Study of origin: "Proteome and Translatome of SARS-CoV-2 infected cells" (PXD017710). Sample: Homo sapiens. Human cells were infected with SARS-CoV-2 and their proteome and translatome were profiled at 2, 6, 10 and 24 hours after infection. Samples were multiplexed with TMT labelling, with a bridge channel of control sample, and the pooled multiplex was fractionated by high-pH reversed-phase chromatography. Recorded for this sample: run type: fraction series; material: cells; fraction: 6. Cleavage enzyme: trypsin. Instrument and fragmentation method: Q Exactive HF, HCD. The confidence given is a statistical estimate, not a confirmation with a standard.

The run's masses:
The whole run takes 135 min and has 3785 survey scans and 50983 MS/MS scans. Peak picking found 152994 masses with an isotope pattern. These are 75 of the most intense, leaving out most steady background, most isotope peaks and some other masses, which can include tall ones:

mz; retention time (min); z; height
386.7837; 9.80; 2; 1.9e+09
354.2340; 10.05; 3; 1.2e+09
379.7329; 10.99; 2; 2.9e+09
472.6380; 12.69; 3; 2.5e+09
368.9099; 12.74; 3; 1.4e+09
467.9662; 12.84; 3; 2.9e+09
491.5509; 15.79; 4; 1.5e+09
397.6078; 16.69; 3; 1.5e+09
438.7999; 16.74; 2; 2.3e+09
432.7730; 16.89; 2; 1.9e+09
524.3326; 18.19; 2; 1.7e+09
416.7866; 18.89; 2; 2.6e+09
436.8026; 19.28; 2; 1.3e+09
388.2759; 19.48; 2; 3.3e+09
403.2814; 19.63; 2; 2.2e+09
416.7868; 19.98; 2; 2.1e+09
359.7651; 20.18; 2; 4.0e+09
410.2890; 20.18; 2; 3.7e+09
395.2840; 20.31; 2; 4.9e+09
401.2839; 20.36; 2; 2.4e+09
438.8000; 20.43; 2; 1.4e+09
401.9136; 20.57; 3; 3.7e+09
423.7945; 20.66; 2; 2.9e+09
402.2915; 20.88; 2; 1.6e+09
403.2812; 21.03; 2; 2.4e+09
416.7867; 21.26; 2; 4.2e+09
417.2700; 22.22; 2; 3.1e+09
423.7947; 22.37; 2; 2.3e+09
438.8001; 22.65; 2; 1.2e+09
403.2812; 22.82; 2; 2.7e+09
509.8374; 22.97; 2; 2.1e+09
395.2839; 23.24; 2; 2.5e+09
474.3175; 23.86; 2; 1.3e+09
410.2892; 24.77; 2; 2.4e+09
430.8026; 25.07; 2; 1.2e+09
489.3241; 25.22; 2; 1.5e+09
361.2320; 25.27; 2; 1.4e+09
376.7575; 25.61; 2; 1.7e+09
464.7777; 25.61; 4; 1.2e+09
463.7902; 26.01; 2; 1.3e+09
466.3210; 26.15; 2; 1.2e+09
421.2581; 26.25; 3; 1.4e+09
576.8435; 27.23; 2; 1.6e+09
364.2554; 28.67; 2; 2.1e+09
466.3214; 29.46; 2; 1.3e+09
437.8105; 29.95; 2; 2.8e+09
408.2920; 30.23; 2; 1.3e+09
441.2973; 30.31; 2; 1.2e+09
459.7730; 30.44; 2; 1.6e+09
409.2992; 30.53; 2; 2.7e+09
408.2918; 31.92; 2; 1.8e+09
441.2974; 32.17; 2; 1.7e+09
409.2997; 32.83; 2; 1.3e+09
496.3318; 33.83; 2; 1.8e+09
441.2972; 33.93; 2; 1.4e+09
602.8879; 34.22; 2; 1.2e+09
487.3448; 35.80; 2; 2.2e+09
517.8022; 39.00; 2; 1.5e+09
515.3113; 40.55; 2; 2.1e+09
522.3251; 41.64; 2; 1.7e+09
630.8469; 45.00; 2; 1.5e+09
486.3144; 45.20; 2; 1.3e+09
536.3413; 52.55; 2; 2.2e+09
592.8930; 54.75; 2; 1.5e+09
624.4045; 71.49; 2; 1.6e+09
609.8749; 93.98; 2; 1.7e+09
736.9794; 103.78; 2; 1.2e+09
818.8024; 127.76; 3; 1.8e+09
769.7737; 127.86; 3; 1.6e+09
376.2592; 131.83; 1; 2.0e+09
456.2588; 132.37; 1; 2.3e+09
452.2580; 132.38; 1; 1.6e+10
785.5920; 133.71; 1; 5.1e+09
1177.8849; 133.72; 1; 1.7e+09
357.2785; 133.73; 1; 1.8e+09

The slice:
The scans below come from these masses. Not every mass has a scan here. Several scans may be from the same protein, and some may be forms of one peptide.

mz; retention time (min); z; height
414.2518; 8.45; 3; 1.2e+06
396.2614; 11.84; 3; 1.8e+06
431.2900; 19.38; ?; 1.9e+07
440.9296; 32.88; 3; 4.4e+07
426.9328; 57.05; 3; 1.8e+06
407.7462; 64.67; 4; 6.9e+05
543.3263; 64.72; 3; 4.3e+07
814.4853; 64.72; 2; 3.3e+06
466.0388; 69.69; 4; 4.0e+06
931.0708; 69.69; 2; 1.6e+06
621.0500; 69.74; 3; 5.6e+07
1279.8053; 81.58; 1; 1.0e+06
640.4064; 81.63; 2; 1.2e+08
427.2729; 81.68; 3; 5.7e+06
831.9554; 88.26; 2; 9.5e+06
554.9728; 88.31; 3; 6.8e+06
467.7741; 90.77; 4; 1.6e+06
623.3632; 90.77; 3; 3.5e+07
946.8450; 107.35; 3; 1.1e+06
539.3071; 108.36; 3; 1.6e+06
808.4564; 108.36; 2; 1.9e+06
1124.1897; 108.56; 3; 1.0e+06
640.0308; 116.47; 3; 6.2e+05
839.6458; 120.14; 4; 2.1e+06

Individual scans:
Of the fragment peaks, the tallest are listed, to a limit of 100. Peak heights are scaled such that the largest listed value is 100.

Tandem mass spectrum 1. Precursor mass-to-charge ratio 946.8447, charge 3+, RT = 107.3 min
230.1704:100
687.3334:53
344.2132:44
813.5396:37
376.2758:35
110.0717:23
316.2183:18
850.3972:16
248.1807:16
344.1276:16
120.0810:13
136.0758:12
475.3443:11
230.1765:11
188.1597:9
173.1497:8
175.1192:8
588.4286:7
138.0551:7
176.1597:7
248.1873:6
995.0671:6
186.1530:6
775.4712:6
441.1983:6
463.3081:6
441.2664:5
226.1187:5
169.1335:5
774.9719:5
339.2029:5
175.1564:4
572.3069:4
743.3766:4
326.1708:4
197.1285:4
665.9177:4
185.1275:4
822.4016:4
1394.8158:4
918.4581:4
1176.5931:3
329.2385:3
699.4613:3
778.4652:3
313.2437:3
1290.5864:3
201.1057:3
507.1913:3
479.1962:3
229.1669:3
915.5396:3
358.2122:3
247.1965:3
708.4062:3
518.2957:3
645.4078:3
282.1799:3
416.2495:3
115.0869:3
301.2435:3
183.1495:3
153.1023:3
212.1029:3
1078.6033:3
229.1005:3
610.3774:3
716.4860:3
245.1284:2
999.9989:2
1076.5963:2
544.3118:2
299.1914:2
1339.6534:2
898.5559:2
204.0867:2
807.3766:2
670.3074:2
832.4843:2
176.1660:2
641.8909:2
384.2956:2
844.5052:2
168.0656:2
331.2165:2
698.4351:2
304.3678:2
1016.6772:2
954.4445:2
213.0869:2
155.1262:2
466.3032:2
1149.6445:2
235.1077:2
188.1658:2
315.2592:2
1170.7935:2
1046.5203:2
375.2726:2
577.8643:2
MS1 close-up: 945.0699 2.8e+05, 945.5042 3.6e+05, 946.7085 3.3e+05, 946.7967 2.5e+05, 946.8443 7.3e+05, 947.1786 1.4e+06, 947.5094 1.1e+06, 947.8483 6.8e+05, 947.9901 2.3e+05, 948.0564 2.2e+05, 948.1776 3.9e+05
Top hit: [TMT6plex]-NPMDYPVEDAFC[Carbamidomethyl]K[TMT6plex]PQLVK[TMT6plex]
Estimated confidence: confident, 99%
Competing matches: none
Source protein: Retinoic acid-induced protein 3 (GPRC5A, Q8NFJ5)
Annotation: 120.0810 = immonium F, 136.0758 = immonium Y, 169.1335 = PV-CO internal, 197.1285 = PV internal, 201.1057 = PM-CO internal, 226.1187 = PQ internal, 229.1005 = PM internal, 230.1704 = cleaved tag, 316.2183 = a1, 326.1708 = PVE internal, 339.2029 = PQL internal, 344.1276 = PMD internal, 344.2132 = b1, 376.2758 = y1, 441.1983 = PVED internal, 441.2664 = b2, 475.3443 = y2, 507.1913 = PMDY internal, 518.2957 = C[Carbamidomethyl]K[TMT6plex] internal, 544.3118 = a3, 572.3069 = b3, 588.4286 = y3, 665.9177 = y7^2, 670.3074 = b4-NH3, 687.3334 = b4, 699.4613 = y4-NH3, 716.4860 = y4, 774.9719 = y9^2, 775.4712 = y9^2 13C, 813.5396 = y5, 822.4016 = a5, 832.4843 = y10^2, 850.3972 = b5, 995.0671 = y13^2, 1046.5203 = b7, 1076.5963 = y14^2, 1170.7935 = y6, 1290.5864 = b9

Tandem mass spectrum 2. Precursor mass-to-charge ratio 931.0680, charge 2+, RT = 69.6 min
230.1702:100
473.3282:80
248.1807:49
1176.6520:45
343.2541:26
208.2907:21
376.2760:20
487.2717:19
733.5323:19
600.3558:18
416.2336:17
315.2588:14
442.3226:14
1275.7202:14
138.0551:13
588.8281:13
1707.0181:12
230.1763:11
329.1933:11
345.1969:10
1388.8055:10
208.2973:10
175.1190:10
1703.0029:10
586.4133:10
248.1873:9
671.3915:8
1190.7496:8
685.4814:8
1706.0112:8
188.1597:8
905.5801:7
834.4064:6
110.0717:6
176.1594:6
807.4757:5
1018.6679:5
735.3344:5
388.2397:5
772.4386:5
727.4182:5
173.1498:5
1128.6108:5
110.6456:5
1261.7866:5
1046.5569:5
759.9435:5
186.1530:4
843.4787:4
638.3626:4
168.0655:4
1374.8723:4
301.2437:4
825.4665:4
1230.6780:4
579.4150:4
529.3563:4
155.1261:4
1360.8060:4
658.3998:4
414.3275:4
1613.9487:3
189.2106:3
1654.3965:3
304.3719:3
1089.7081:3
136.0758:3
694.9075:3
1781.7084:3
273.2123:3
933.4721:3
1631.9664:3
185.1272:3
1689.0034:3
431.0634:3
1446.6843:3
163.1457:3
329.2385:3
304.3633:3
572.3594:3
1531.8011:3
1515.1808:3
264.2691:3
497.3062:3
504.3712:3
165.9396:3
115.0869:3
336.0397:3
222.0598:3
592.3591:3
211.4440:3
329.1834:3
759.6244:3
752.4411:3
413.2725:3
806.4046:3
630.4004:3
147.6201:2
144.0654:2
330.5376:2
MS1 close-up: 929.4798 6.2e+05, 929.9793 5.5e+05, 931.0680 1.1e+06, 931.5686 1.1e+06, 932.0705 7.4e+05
Top hit: [TMT6plex]-DAALATALGDK[TMT6plex]K[TMT6plex]
Estimated confidence: probable, 90%
Competing matches: none
Source protein: Lamin-B1 (LMNB1, P20700)
Annotation: 230.1702 = cleaved tag, 345.1969 = b1, 376.2760 = y1, 388.2397 = a2, 416.2336 = b2, 487.2717 = b3, 572.3594 = a4, 600.3558 = b4, 671.3915 = b5, 733.5323 = y2, 772.4386 = b6, 825.4665 = b7-H2O, 843.4787 = b7, 905.5801 = y4, 1018.6679 = y5, 1089.7081 = y6, 1128.6108 = b10, 1190.7496 = y7, 1261.7866 = y8, 1374.8723 = y9

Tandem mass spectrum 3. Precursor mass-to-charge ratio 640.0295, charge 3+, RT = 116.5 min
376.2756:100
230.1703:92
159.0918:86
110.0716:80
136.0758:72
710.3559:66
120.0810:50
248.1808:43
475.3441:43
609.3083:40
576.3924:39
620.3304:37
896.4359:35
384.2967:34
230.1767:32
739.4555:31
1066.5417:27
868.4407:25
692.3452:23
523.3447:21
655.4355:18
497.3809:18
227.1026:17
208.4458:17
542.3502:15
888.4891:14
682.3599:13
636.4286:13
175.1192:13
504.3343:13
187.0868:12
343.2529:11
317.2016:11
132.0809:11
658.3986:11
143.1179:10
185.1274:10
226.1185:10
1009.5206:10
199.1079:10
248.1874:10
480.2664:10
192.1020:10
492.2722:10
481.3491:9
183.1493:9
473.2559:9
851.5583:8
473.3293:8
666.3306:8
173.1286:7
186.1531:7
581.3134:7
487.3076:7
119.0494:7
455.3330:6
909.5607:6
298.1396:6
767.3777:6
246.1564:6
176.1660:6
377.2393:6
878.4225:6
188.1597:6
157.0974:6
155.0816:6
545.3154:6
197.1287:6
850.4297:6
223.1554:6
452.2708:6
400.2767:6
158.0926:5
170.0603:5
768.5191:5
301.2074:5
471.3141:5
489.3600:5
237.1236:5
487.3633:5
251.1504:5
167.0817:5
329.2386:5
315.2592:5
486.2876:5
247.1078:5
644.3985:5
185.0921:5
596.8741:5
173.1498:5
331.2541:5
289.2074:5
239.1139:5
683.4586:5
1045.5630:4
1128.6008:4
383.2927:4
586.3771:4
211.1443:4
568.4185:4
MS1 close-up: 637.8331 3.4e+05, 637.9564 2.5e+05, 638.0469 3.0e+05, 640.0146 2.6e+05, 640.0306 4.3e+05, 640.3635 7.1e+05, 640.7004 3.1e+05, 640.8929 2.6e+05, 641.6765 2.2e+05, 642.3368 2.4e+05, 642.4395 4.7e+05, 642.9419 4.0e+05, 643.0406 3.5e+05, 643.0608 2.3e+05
Top hit: [TMT6plex]-SYETWIGIYTVK[TMT6plex]
Estimated confidence: confident, 99%
Competing matches: none
Source protein: Mammalian ependymin-related protein 1 (EPDR1, Q9UM22)
Annotation: 136.0758 = immonium Y, 159.0918 = immonium W, 230.1703 = cleaved tag, 289.2074 = a1, 317.2016 = b1, 376.2756 = y1, 452.2708 = a2, 475.3441 = y2, 480.2664 = b2, 576.3924 = y3, 581.3134 = a3, 609.3083 = b3, 682.3599 = a4, 692.3452 = b4-H2O, 710.3559 = b4, 739.4555 = y4, 868.4407 = a5, 878.4225 = b5-H2O, 896.4359 = b5, 909.5607 = y6, 1009.5206 = b6, 1066.5417 = b7

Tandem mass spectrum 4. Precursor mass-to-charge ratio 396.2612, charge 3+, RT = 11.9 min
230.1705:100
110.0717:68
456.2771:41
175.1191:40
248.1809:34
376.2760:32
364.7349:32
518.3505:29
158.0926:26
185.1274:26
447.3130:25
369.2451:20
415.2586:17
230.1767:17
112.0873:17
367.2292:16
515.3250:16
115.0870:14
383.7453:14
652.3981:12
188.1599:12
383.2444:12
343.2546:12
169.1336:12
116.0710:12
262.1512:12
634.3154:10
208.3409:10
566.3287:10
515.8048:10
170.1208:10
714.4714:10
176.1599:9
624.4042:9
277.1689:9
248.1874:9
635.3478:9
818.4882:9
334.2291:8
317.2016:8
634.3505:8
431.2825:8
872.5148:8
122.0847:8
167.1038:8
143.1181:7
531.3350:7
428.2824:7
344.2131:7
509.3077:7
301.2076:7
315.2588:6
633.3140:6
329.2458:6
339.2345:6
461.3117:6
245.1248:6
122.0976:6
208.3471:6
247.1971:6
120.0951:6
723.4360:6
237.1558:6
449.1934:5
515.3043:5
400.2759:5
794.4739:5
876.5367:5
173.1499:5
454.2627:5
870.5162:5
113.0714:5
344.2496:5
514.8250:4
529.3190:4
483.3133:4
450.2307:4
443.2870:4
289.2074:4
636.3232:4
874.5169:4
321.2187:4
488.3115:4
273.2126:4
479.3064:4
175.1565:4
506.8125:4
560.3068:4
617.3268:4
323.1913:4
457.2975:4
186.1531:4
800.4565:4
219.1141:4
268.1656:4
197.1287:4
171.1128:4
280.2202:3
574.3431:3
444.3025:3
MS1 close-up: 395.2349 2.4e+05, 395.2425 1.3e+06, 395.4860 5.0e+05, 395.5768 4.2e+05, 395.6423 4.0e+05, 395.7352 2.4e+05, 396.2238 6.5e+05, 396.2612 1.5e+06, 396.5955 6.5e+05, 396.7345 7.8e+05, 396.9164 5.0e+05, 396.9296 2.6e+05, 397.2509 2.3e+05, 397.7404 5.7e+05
Top hit: [TMT6plex]-SRPVAAK[TMT6plex]
Estimated confidence: probable, 95%
Competing matches: none
Source protein: IQ calmodulin-binding motif-containing protein 1 (IQCB1, Q15051)
Annotation: 112.0873 = immonium R-NH3, 230.1705 = cleaved tag, 237.1558 = b2^2, 277.1689 = b3-NH3^2, 289.2074 = a1, 317.2016 = b1, 376.2760 = y1, 447.3130 = y2, 456.2771 = b2-NH3, 518.3505 = y3, 652.3981 = b4-NH3, 714.4714 = y5, 723.4360 = b5-NH3, 794.4739 = b6-NH3

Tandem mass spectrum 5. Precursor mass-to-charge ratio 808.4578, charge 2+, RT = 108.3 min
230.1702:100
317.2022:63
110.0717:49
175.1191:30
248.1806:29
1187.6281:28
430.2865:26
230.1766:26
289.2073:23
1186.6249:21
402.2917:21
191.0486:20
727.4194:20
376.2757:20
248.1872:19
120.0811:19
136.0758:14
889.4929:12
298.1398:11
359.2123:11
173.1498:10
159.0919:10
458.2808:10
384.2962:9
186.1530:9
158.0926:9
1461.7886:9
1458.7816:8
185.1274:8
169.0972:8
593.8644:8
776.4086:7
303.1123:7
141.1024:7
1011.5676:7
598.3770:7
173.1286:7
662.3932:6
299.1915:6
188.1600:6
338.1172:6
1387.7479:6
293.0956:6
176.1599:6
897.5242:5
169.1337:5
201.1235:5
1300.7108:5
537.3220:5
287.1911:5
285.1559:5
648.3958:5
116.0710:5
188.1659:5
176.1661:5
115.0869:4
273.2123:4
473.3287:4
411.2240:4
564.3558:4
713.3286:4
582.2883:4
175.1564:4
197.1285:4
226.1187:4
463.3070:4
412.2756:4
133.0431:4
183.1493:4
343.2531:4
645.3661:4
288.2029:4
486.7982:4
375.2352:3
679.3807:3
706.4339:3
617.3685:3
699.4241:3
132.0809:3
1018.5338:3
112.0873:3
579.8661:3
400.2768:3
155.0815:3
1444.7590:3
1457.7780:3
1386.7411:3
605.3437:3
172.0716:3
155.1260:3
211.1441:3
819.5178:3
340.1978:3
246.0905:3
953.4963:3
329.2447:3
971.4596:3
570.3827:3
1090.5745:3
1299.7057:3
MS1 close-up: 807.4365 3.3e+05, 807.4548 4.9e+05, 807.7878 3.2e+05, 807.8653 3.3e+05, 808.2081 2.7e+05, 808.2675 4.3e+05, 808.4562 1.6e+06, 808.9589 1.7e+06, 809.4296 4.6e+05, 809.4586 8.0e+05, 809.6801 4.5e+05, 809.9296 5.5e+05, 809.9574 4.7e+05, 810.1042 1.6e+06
Top hit: [TMT6plex]-SLPAELGNMVSLR
Estimated confidence: confident, 99%
Competing matches: none
Source protein: CCR4-NOT transcription complex subunit 6-like (CNOT6L, Q96LI5) (or a close relative)
Annotation: 112.0873 = immonium R-NH3, 158.0926 = y1-NH3, 175.1191 = y1, 230.1702 = cleaved tag, 285.1559 = LGN internal, 288.2029 = y2, 289.2073 = a1, 298.1398 = PAE internal, 303.1123 = GNM internal, 317.2022 = b1, 375.2352 = y3, 402.2917 = a2, 411.2240 = LPAE internal, 412.2756 = b2-H2O, 430.2865 = b2, 570.3827 = a4, 582.2883 = PAELGN internal, 598.3770 = b4, 605.3437 = y5, 699.4241 = a5, 727.4194 = b5, 776.4086 = y7, 889.4929 = y8, 897.5242 = b7, 1011.5676 = b8, 1018.5338 = y9, 1186.6249 = y11, 1187.6281 = y11 13C, 1299.7057 = y12

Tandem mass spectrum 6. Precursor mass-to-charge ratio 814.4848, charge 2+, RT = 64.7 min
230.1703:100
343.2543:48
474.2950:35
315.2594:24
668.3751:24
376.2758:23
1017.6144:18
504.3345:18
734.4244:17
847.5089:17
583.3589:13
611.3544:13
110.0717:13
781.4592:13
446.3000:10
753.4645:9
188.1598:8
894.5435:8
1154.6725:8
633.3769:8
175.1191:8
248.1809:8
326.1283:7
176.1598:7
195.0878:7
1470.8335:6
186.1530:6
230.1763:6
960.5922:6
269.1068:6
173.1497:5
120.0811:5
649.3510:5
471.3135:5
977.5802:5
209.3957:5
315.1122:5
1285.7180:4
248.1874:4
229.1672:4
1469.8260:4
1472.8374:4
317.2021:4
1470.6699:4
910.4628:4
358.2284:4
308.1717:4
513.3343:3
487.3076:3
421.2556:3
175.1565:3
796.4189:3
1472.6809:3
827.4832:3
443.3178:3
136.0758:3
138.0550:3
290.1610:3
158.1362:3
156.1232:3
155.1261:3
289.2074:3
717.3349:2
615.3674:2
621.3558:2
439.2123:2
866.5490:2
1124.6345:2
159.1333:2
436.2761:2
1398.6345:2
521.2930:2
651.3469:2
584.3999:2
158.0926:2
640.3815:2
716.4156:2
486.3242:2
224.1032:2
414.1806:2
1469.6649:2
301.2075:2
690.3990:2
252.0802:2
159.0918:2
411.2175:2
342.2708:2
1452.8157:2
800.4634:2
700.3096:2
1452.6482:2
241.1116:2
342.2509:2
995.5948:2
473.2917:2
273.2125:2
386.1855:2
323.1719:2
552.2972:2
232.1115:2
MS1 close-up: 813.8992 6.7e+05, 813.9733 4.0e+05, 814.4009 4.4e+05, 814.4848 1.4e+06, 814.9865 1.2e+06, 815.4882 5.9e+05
Top hit: [TMT6plex]-LMHGILTEQK[TMT6plex]
Estimated confidence: confident, 99%
Competing matches: none
Source protein: Estradiol 17-beta-dehydrogenase 11 (HSD17B11, Q8NBQ5)
Annotation: 110.0717 = immonium H, 195.0878 = HG internal, 230.1703 = cleaved tag, 241.1116 = MH-CO internal, 269.1068 = MH internal, 308.1717 = HGI internal, 315.2594 = a1, 326.1283 = MHG internal, 343.2543 = b1, 376.2758 = y1, 421.2556 = HGIL internal, 439.2123 = MHGI internal, 446.3000 = a2, 474.2950 = b2, 486.3242 = y2-H2O, 487.3076 = y2-NH3, 504.3345 = y2, 583.3589 = a3, 611.3544 = b3, 615.3674 = y3-H2O, 633.3769 = y3, 640.3815 = a4, 668.3751 = b4, 716.4156 = y4-H2O, 734.4244 = y4, 753.4645 = a5, 781.4592 = b5, 847.5089 = y5, 866.5490 = a6, 894.5435 = b6, 960.5922 = y6, 977.5802 = b7-H2O, 995.5948 = b7, 1017.6144 = y7, 1124.6345 = b8, 1154.6725 = y8, 1285.7180 = y9
Apparently also in the isolation window: [TMT6plex]-AGIIQDTWHK[TMT6plex] (2+), giving 358.2284 = b2, 471.3135 = b3, 513.3343 = y2, 584.3999 = b4, 800.4634 = y4, 827.4832 = b6

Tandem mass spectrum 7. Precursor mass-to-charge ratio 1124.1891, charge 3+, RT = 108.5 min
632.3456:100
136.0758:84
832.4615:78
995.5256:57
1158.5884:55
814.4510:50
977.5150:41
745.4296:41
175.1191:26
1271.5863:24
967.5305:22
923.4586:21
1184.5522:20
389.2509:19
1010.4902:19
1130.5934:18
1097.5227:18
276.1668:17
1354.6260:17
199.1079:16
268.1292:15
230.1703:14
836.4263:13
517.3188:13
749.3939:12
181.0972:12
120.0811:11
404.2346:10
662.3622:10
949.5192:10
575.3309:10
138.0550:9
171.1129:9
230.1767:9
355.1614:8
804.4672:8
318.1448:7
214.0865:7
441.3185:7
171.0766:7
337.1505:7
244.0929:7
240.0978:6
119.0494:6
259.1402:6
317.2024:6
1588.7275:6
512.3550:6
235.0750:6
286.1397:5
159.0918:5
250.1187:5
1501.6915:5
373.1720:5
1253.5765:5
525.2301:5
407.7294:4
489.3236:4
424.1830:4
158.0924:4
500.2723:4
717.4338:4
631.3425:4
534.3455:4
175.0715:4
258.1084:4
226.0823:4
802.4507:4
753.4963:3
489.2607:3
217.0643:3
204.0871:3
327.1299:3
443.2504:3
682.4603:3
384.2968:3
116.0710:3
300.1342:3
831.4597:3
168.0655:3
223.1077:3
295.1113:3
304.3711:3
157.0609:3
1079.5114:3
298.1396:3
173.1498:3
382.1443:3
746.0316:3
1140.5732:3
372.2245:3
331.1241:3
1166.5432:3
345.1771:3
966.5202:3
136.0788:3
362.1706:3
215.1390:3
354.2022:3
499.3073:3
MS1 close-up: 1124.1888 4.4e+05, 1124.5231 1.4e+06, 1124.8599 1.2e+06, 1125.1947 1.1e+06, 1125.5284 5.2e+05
Top hit: [TMT6plex]-SSLDLSYYPTSSSTSFM[Oxidation]SSSSSSSSWLTR
Estimated confidence: confident, 99%
Competing matches: none
Source protein: Emerin (EMD, P50402)
Annotation: 120.0811 = immonium F, 136.0758 = immonium Y, 157.0609 = SS-H2O internal, 158.0924 = y1-NH3, 159.0918 = immonium W, 171.1129 = PT-CO internal, 175.0715 = SS internal, 175.1191 = y1, 181.0972 = PT-H2O internal, 199.1079 = PT internal, 215.1390 = LT internal, 217.0643 = M[Oxidation]S-H2O internal, 230.1703 = cleaved tag, 235.0750 = M[Oxidation]S internal, 259.1402 = y2-NH3, 268.1292 = PTS-H2O internal, 276.1668 = y2, 286.1397 = PTS internal, 295.1113 = FM[Oxidation] internal, 317.2024 = b1, 362.1706 = YPT internal, 372.2245 = y3-NH3, 373.1720 = PTSS internal, 382.1443 = SFM[Oxidation] internal, 389.2509 = y3, 404.2346 = b2, 489.3236 = a3, 499.3073 = b3-H2O, 517.3188 = b3, 575.3309 = y4, 632.3456 = b4, 662.3622 = y5, 717.4338 = a5, 745.4296 = b5, 749.3939 = y6, 804.4672 = a6, 814.4510 = b6-H2O, 832.4615 = b6, 836.4263 = y7, 923.4586 = y8, 967.5305 = a7, 977.5150 = b7-H2O, 995.5256 = b7, 1010.4902 = y9, 1079.5114 = y10-H2O, 1097.5227 = y10, 1130.5934 = a8, 1140.5732 = b8-H2O, 1158.5884 = b8, 1166.5432 = y11-H2O, 1184.5522 = y11, 1253.5765 = y12-H2O, 1271.5863 = y12, 1354.6260 = y13-CH4SO, 1501.6915 = y14-CH4SO, 1588.7275 = y15-CH4SO

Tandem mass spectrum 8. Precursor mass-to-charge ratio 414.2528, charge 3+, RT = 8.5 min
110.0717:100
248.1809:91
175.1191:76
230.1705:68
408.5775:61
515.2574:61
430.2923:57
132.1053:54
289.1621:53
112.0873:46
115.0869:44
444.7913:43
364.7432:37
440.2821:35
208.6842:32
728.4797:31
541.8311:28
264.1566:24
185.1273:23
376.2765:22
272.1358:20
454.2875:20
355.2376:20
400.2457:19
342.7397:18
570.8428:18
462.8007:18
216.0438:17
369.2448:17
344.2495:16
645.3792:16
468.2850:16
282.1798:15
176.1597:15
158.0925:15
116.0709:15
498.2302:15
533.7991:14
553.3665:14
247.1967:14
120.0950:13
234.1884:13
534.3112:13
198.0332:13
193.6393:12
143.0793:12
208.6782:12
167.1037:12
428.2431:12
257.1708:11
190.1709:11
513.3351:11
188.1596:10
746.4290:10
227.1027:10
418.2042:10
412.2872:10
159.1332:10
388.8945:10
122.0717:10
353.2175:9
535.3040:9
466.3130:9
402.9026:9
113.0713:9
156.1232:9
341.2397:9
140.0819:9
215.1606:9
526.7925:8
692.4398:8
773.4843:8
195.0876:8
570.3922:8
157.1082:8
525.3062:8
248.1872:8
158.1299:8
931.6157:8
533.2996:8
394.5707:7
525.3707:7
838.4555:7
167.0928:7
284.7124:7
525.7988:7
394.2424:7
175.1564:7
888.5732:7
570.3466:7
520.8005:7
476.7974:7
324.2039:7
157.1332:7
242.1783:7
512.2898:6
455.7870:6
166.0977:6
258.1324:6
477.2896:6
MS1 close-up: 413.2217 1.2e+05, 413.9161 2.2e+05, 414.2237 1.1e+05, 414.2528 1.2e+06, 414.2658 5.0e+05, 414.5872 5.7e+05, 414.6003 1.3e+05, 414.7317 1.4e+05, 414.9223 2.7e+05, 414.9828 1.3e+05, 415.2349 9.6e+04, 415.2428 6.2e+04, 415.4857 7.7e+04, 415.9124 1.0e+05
Top hit: [TMT6plex]-RAIRPENR
Estimated confidence: confident, 99%
Competing matches: none
Source protein: Emerin (EMD, P50402)
Annotation: 112.0873 = immonium R-NH3, 157.1082 = y1-H2O, 158.0925 = y1-NH3, 175.1191 = y1, 193.6393 = b1^2, 230.1705 = cleaved tag, 258.1324 = y4^2, 272.1358 = y2-NH3, 289.1621 = y2, 355.2376 = b4-NH3^2, 408.5775 = prec-NH3^3, 418.2042 = y3, 428.2431 = y7^2, 440.2821 = b2-NH3, 468.2850 = b6-NH3^2, 476.7974 = b6^2, 498.2302 = y4-NH3, 515.2574 = y4, 525.3062 = b7-NH3^2, 553.3665 = b3-NH3, 570.3922 = b3, 838.4555 = y7-NH3

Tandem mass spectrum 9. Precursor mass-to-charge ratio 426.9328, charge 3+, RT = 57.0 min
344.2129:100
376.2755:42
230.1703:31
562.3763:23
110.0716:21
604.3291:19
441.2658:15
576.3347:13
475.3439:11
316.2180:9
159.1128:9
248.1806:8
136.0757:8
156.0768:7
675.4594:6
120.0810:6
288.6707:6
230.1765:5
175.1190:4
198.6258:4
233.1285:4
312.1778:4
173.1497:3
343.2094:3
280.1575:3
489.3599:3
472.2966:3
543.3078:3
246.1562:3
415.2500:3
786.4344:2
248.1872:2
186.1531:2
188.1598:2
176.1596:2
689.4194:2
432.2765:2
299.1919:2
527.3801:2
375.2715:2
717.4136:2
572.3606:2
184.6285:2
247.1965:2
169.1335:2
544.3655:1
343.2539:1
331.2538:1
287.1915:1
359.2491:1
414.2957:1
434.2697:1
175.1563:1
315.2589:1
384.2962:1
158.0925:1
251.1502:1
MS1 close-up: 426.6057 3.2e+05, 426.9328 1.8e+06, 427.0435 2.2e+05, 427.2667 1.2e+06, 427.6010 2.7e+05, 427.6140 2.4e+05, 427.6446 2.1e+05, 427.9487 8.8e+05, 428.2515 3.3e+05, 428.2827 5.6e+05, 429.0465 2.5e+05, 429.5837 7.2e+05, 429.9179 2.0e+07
Top hit: [TMT6plex]-NPYLSVK[TMT6plex]
Estimated confidence: confident, 99%
Competing matches: none
Source protein: Small ribosomal subunit protein mS31 (MRPS31, Q92665)
Annotation: 136.0757 = immonium Y, 230.1703 = cleaved tag, 316.2180 = a1, 344.2129 = b1, 359.2491 = y1-NH3, 376.2755 = y1, 441.2658 = b2, 475.3439 = y2, 544.3655 = y3-H2O, 562.3763 = y3, 576.3347 = a3, 604.3291 = b3, 675.4594 = y4, 689.4194 = a4, 717.4136 = b4, 786.4344 = b5-H2O

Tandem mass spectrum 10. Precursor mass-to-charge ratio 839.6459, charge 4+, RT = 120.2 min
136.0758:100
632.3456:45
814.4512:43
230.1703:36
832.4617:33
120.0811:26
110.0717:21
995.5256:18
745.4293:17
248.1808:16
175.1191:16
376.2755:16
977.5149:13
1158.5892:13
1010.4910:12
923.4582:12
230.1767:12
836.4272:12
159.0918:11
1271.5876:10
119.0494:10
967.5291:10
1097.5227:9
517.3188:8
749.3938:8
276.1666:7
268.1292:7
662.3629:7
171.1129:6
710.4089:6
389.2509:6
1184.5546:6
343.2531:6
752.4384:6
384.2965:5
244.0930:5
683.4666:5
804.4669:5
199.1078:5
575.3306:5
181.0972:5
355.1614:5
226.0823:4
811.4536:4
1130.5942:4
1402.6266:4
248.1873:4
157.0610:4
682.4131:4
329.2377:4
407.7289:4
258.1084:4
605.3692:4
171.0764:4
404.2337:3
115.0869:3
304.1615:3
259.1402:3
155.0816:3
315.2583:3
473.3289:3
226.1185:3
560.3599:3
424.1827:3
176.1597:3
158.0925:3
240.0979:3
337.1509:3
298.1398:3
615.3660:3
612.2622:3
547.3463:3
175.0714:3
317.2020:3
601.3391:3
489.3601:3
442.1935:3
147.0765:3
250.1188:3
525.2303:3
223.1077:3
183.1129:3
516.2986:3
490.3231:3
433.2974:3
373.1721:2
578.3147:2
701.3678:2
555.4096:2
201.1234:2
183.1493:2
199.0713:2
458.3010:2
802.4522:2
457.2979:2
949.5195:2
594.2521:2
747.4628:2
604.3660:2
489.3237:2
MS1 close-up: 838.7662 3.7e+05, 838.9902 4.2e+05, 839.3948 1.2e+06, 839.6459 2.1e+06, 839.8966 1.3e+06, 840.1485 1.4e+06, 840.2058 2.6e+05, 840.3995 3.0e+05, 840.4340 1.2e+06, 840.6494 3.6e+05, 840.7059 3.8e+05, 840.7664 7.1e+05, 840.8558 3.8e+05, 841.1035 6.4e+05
Top hit: [TMT6plex]-SSLDLSYYPTSSSTSFMSSSSSSSSWLTR at M+1
Estimated confidence: confident, 99%
Competing matches: none
Source protein: Emerin (EMD, P50402)
Annotation: 120.0811 = immonium F, 136.0758 = immonium Y, 147.0765 = SS-CO internal, 157.0610 = SS-H2O internal, 158.0925 = y1-NH3, 159.0918 = immonium W, 171.1129 = PT-CO internal, 175.0714 = SS internal, 175.1191 = y1, 181.0972 = PT-H2O internal, 183.1129 = SL-H2O internal, 199.1078 = PT internal, 201.1234 = SL internal, 230.1703 = cleaved tag, 259.1402 = y2-NH3, 276.1666 = y2, 317.2020 = b1, 373.1721 = PTSS internal, 389.2509 = y3, 404.2337 = b2, 489.3237 = a3, 517.3188 = b3, 575.3306 = y4, 632.3456 = b4, 662.3629 = y5, 745.4293 = b5, 749.3938 = y6, 804.4669 = a6, 814.4512 = b6-H2O, 832.4617 = b6, 836.4272 = y7, 923.4582 = y8, 967.5291 = a7, 977.5149 = b7-H2O, 995.5256 = b7, 1010.4910 = y9, 1097.5227 = y10, 1130.5942 = a8, 1158.5892 = b8, 1184.5546 = y11, 1271.5876 = y12, 1402.6266 = y13

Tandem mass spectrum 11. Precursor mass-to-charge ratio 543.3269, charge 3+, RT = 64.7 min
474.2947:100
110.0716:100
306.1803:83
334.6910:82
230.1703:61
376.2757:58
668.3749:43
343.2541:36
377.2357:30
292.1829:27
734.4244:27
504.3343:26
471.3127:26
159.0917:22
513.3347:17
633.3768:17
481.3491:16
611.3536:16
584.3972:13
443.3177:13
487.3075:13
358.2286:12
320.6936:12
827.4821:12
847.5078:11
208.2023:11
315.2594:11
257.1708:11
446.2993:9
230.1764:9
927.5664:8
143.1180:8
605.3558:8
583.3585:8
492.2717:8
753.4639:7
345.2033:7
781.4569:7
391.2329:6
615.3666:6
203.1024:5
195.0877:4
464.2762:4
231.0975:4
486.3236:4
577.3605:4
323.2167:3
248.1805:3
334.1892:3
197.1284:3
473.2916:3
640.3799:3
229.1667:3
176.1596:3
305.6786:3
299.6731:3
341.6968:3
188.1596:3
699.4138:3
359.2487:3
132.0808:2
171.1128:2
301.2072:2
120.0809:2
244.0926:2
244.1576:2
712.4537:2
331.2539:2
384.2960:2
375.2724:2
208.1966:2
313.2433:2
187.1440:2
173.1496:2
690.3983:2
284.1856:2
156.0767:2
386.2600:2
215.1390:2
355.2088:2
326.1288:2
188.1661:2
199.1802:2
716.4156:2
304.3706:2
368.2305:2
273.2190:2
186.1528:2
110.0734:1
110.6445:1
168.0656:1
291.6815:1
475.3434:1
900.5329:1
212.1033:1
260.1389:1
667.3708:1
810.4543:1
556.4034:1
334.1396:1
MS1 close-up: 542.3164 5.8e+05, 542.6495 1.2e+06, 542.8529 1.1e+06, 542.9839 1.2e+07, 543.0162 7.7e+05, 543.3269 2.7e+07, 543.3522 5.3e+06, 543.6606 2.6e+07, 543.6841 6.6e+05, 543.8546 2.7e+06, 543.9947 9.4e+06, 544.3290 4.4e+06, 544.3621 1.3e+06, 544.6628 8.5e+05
Same neutral mass as scan 6, in a different charge state and at about the same time. Shared peaks include that scan's b3, b4, b5, y1, y2, y3, y4 and y5.
Top hit: [TMT6plex]-LMHGILTEQK[TMT6plex]
Estimated confidence: confident, 99%
Competing matches: none
Source protein: Estradiol 17-beta-dehydrogenase 11 (HSD17B11, Q8NBQ5)
Annotation: 110.0716 = immonium H, 143.1180 = GI-CO internal, 171.1128 = GI internal, 187.1440 = LT-CO internal, 195.0877 = HG internal, 197.1284 = LT-H2O internal, 203.1024 = TE-CO internal, 215.1390 = LT internal, 230.1703 = cleaved tag, 231.0975 = TE internal, 244.1576 = y2-NH3^2, 306.1803 = b3^2, 315.2594 = a1, 326.1288 = MHG internal, 334.6910 = b4^2, 343.2541 = b1, 359.2487 = y1-NH3, 376.2757 = y1, 391.2329 = b5^2, 446.2993 = a2, 474.2947 = b2, 486.3236 = y2-H2O, 487.3075 = y2-NH3, 504.3343 = y2, 583.3585 = a3, 611.3536 = b3, 615.3666 = y3-H2O, 633.3768 = y3, 640.3799 = a4, 668.3749 = b4, 716.4156 = y4-H2O, 734.4244 = y4, 753.4639 = a5, 781.4569 = b5, 847.5078 = y5
Apparently also in the isolation window: [TMT6plex]-AGIIQDTWHK[TMT6plex] (3+), giving 358.2286 = b2, 471.3127 = b3, 513.3347 = y2, 584.3972 = b4, 699.4138 = y3, 712.4537 = b5, 827.4821 = b6

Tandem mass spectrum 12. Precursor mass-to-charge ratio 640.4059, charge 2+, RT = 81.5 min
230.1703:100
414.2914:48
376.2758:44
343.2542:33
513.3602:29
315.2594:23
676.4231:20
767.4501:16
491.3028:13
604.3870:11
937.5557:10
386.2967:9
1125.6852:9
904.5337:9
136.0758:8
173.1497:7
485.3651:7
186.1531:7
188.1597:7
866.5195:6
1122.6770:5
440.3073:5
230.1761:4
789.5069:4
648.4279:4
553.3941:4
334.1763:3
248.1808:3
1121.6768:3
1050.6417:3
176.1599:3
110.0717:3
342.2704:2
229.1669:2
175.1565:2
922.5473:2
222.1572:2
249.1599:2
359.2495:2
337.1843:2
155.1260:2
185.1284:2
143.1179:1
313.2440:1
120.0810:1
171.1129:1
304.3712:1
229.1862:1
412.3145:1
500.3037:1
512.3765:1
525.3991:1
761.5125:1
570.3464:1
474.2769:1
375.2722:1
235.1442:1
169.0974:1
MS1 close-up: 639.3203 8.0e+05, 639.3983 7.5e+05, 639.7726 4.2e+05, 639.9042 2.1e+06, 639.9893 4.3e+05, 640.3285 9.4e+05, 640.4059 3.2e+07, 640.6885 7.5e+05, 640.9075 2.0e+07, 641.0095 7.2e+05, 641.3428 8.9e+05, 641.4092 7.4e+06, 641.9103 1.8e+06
Top hit: [TMT6plex]-LAVYIDK[TMT6plex]
Estimated confidence: confident, 99%
Competing matches: none
Source protein: Lamin-B1 (LMNB1, P20700)
Annotation: 136.0758 = immonium Y, 143.1179 = AV-CO internal, 171.1129 = AV internal, 230.1703 = cleaved tag, 315.2594 = a1, 334.1763 = AVY internal, 343.2542 = b1, 359.2495 = y1-NH3, 376.2758 = y1, 386.2967 = a2, 414.2914 = b2, 474.2769 = y2-NH3, 485.3651 = a3, 491.3028 = y2, 513.3602 = b3, 604.3870 = y3, 648.4279 = a4, 676.4231 = b4, 761.5125 = a5, 767.4501 = y4, 789.5069 = b5, 866.5195 = y5, 904.5337 = b6, 937.5557 = y6

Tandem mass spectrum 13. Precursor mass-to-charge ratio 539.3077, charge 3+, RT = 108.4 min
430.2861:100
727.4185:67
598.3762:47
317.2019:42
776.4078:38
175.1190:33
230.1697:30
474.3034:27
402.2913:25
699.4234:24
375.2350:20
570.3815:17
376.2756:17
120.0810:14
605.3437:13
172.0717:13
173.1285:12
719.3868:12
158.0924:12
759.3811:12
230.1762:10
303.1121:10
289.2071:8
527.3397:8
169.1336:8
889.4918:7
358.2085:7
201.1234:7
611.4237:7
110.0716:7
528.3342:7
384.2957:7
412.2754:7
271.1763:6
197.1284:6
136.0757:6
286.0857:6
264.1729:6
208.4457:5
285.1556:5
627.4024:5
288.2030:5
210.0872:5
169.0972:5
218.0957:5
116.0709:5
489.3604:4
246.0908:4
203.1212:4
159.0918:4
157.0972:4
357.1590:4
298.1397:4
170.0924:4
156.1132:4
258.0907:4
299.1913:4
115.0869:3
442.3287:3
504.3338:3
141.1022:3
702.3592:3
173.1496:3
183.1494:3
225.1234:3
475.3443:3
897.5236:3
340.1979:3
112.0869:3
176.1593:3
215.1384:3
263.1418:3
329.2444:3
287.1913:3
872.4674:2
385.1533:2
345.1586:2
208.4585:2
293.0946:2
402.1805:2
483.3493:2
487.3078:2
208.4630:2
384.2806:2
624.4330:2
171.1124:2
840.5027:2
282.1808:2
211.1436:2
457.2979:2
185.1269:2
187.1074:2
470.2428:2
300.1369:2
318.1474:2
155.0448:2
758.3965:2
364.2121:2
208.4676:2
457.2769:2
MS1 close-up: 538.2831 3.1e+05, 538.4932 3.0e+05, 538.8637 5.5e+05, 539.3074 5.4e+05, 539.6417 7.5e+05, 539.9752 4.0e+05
The same neutral mass as scan 5, in a different charge state and at about the same time. The peaks in common include scan 5's b5, b7, y1, y2, y3, y5, y7 and y8.
Top hit: [TMT6plex]-SLPAELGNMVSLR
Estimated confidence: confident, 99%
Competing matches: none
Source protein: CCR4-NOT transcription complex subunit 6-like (CNOT6L, Q96LI5) (or a close relative)
Annotation: 112.0869 = immonium R-NH3, 141.1022 = PA-CO internal, 158.0924 = y1-NH3, 169.0972 = PA internal, 171.1124 = LG internal, 172.0717 = GN internal, 173.1285 = SL-CO internal, 175.1190 = y1, 183.1494 = LP-CO internal, 187.1074 = VS internal, 201.1234 = SL internal, 211.1436 = LP internal, 218.0957 = NM-CO internal, 230.1697 = cleaved tag, 246.0908 = NM internal, 271.1763 = y2-NH3, 282.1808 = LPA internal, 285.1556 = LGN internal, 288.2030 = y2, 289.2071 = a1, 298.1397 = PAE internal, 300.1369 = MVS-H2O internal, 303.1121 = GNM internal, 317.2019 = b1, 318.1474 = MVS internal, 345.1586 = NMV internal, 358.2085 = y3-NH3, 375.2350 = y3, 402.1805 = GNMV internal, 402.2913 = a2, 412.2754 = b2-H2O, 430.2861 = b2, 457.2769 = y4-NH3, 474.3034 = y4, 527.3397 = b3, 570.3815 = a4, 598.3762 = b4, 605.3437 = y5, 699.4234 = a5, 702.3592 = y6-NH3, 719.3868 = y6, 727.4185 = b5, 758.3965 = y7-H2O, 759.3811 = y7-NH3, 776.4078 = y7, 840.5027 = b6, 872.4674 = y8-NH3, 889.4918 = y8, 897.5236 = b7

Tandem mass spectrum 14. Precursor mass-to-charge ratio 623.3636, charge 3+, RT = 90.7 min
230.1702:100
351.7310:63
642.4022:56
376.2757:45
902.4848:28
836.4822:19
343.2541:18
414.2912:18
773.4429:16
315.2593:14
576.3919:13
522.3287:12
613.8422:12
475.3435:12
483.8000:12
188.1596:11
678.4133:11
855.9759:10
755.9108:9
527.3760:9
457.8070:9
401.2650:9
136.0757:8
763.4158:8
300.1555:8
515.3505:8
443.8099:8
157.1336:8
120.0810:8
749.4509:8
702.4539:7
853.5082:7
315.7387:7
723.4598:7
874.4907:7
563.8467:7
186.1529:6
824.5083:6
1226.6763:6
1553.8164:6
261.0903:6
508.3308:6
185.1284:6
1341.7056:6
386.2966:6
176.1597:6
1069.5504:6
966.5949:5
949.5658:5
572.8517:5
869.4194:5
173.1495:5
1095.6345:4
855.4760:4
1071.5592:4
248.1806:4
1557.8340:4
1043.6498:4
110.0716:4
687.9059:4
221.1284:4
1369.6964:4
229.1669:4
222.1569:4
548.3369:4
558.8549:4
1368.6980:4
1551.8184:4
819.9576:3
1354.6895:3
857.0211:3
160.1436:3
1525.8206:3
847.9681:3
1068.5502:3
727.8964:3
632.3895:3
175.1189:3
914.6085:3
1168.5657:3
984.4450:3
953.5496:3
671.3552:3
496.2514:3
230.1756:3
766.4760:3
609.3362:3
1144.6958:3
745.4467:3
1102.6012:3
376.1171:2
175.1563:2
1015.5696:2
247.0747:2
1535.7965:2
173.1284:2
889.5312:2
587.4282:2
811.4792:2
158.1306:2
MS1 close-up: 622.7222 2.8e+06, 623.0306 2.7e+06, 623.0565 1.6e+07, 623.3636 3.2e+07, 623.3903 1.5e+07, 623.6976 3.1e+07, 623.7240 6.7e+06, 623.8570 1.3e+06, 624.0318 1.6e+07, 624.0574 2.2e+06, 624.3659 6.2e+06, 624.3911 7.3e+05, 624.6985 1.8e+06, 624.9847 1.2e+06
Top hit: [TMT6plex]-LALDMEISAYRK[TMT6plex]
Estimated confidence: confident, 99%
Competing matches: none
Source protein: Lamin-B1 (LMNB1, P20700)
Annotation: 136.0757 = immonium Y, 157.1336 = AL-CO internal, 185.1284 = AL internal, 230.1702 = cleaved tag, 247.0747 = DM internal, 261.0903 = ME internal, 300.1555 = ALD internal, 315.2593 = a1, 343.2541 = b1, 376.1171 = DME internal, 376.2757 = y1, 386.2966 = a2, 414.2912 = b2, 483.8000 = y6^2, 515.3505 = y2-NH3, 527.3760 = b3, 613.8422 = y8^2, 642.4022 = b4, 671.3552 = y9^2, 678.4133 = y3-NH3, 727.8964 = y10^2, 745.4467 = a5, 749.4509 = y4-NH3, 763.4158 = y11^2, 766.4760 = y4, 773.4429 = b5, 836.4822 = y5-NH3, 853.5082 = y5, 874.4907 = a6, 902.4848 = b6, 949.5658 = y6-NH3, 966.5949 = y6, 1015.5696 = b7, 1095.6345 = y7, 1102.6012 = b8, 1226.6763 = y8, 1341.7056 = y9, 1525.8206 = y11
Apparently also in the isolation window: [TMT6plex]-K[TMT6plex]DVLETFTVK[TMT6plex] (3+), giving 475.3435 = y2, 576.3919 = y3, 702.4539 = b2, 723.4598 = y4, 824.5083 = y5, 914.6085 = b4, 953.5496 = y6, 1043.6498 = b5, 1144.6958 = b6

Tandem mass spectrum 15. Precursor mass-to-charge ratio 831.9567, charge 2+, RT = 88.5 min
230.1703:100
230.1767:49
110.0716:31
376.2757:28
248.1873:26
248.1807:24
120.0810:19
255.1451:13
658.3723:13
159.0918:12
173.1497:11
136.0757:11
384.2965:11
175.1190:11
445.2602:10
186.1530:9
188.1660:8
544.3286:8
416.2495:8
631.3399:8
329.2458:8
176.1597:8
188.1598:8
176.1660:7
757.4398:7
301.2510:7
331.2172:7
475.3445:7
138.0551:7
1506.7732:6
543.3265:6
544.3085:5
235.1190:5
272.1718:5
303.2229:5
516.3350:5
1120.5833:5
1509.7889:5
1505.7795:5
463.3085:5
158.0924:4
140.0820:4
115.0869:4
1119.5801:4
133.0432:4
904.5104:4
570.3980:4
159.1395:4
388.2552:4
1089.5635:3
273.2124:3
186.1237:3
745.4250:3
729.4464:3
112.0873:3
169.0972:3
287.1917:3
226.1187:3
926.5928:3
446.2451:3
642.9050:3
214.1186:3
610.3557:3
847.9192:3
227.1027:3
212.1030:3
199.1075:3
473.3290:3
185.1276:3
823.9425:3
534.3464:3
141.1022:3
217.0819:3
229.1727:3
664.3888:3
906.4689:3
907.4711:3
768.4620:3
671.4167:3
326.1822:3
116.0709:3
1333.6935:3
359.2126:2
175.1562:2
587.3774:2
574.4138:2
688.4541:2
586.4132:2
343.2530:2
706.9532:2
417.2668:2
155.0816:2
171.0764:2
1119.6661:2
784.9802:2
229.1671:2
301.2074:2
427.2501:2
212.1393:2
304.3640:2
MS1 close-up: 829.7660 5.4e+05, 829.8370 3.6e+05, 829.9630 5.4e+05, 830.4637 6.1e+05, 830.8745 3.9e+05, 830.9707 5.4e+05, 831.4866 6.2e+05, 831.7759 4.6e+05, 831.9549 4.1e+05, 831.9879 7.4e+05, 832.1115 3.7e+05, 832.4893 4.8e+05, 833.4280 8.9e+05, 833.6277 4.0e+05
Top hit: [TMT6plex]-TNVNVFSELSAPR
Estimated confidence: confident, 99%
Competing matches: none
Source protein: Retinoic acid-induced protein 3 (GPRC5A, Q8NFJ5)
Annotation: 112.0873 = immonium R-NH3, 120.0810 = immonium F, 158.0924 = y1-NH3, 175.1190 = y1, 230.1703 = cleaved tag, 255.1451 = y2-NH3, 272.1718 = y2, 303.2229 = a1, 326.1822 = y3-NH3, 331.2172 = b1, 417.2668 = a2, 427.2501 = b2-H2O, 445.2602 = b2, 516.3350 = a3, 543.3265 = y5, 544.3286 = b3, 658.3723 = b4, 729.4464 = a5, 757.4398 = b5, 904.5104 = b6, 906.4689 = y8, 907.4711 = y8 13C, 1119.5801 = y10, 1120.5833 = b8

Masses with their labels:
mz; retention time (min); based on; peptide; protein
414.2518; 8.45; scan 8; [TMT6plex]-RAIRPENR; EMD
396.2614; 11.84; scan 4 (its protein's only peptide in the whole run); [TMT6plex]-SRPVAAK[TMT6plex]; IQCB1 (rests on one peptide)
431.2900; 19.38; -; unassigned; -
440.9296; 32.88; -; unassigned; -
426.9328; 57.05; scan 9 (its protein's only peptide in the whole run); [TMT6plex]-NPYLSVK[TMT6plex]; MRPS31 (rests on one peptide)
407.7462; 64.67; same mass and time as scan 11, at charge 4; [TMT6plex]-LMHGILTEQK[TMT6plex]; HSD17B11
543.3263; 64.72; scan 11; [TMT6plex]-LMHGILTEQK[TMT6plex]; HSD17B11
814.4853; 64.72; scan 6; [TMT6plex]-LMHGILTEQK[TMT6plex]; HSD17B11
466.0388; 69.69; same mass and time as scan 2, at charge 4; [TMT6plex]-DAALATALGDK[TMT6plex]K[TMT6plex]; LMNB1
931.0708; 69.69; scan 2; [TMT6plex]-DAALATALGDK[TMT6plex]K[TMT6plex]; LMNB1
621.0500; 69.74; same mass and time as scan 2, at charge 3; [TMT6plex]-DAALATALGDK[TMT6plex]K[TMT6plex]; LMNB1
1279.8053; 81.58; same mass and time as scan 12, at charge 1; [TMT6plex]-LAVYIDK[TMT6plex]; LMNB1
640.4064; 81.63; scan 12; [TMT6plex]-LAVYIDK[TMT6plex]; LMNB1
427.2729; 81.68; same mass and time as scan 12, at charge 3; [TMT6plex]-LAVYIDK[TMT6plex]; LMNB1
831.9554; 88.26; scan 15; [TMT6plex]-TNVNVFSELSAPR; GPRC5A
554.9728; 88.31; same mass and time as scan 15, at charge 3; [TMT6plex]-TNVNVFSELSAPR; GPRC5A
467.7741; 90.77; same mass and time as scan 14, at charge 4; [TMT6plex]-LALDMEISAYRK[TMT6plex]; LMNB1
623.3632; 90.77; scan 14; [TMT6plex]-LALDMEISAYRK[TMT6plex]; LMNB1
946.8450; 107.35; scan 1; [TMT6plex]-NPMDYPVEDAFC[Carbamidomethyl]K[TMT6plex]PQLVK[TMT6plex]; GPRC5A
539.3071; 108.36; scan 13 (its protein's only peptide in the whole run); [TMT6plex]-SLPAELGNMVSLR; CNOT6L (or a close relative) (rests on one peptide)
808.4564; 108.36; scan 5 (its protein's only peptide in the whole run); [TMT6plex]-SLPAELGNMVSLR; CNOT6L (or a close relative) (rests on one peptide)
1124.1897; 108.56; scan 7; [TMT6plex]-SSLDLSYYPTSSSTSFM[Oxidation]SSSSSSSSWLTR; EMD
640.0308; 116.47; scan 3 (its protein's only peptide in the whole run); [TMT6plex]-SYETWIGIYTVK[TMT6plex]; EPDR1 (rests on one peptide)
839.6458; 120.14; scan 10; [TMT6plex]-SSLDLSYYPTSSSTSFMSSSSSSSSWLTR at M+1; EMD

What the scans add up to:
- Scans 1 and 15: 2 peptides of Retinoic acid-induced protein 3 (GPRC5A, Q8NFJ5). These scans cover residues 160-172 and 273-290 of its 357 residues.
- Scans 2, 12 and 14: 3 peptides of Lamin-B1 (LMNB1, P20700). These scans cover residues 43-49, 146-157 and 368-379 of its 586 residues.
- Scans 7, 8 and 10: 2 peptides of Emerin (EMD, P50402). These scans cover residues 175-211 of its 254 residues.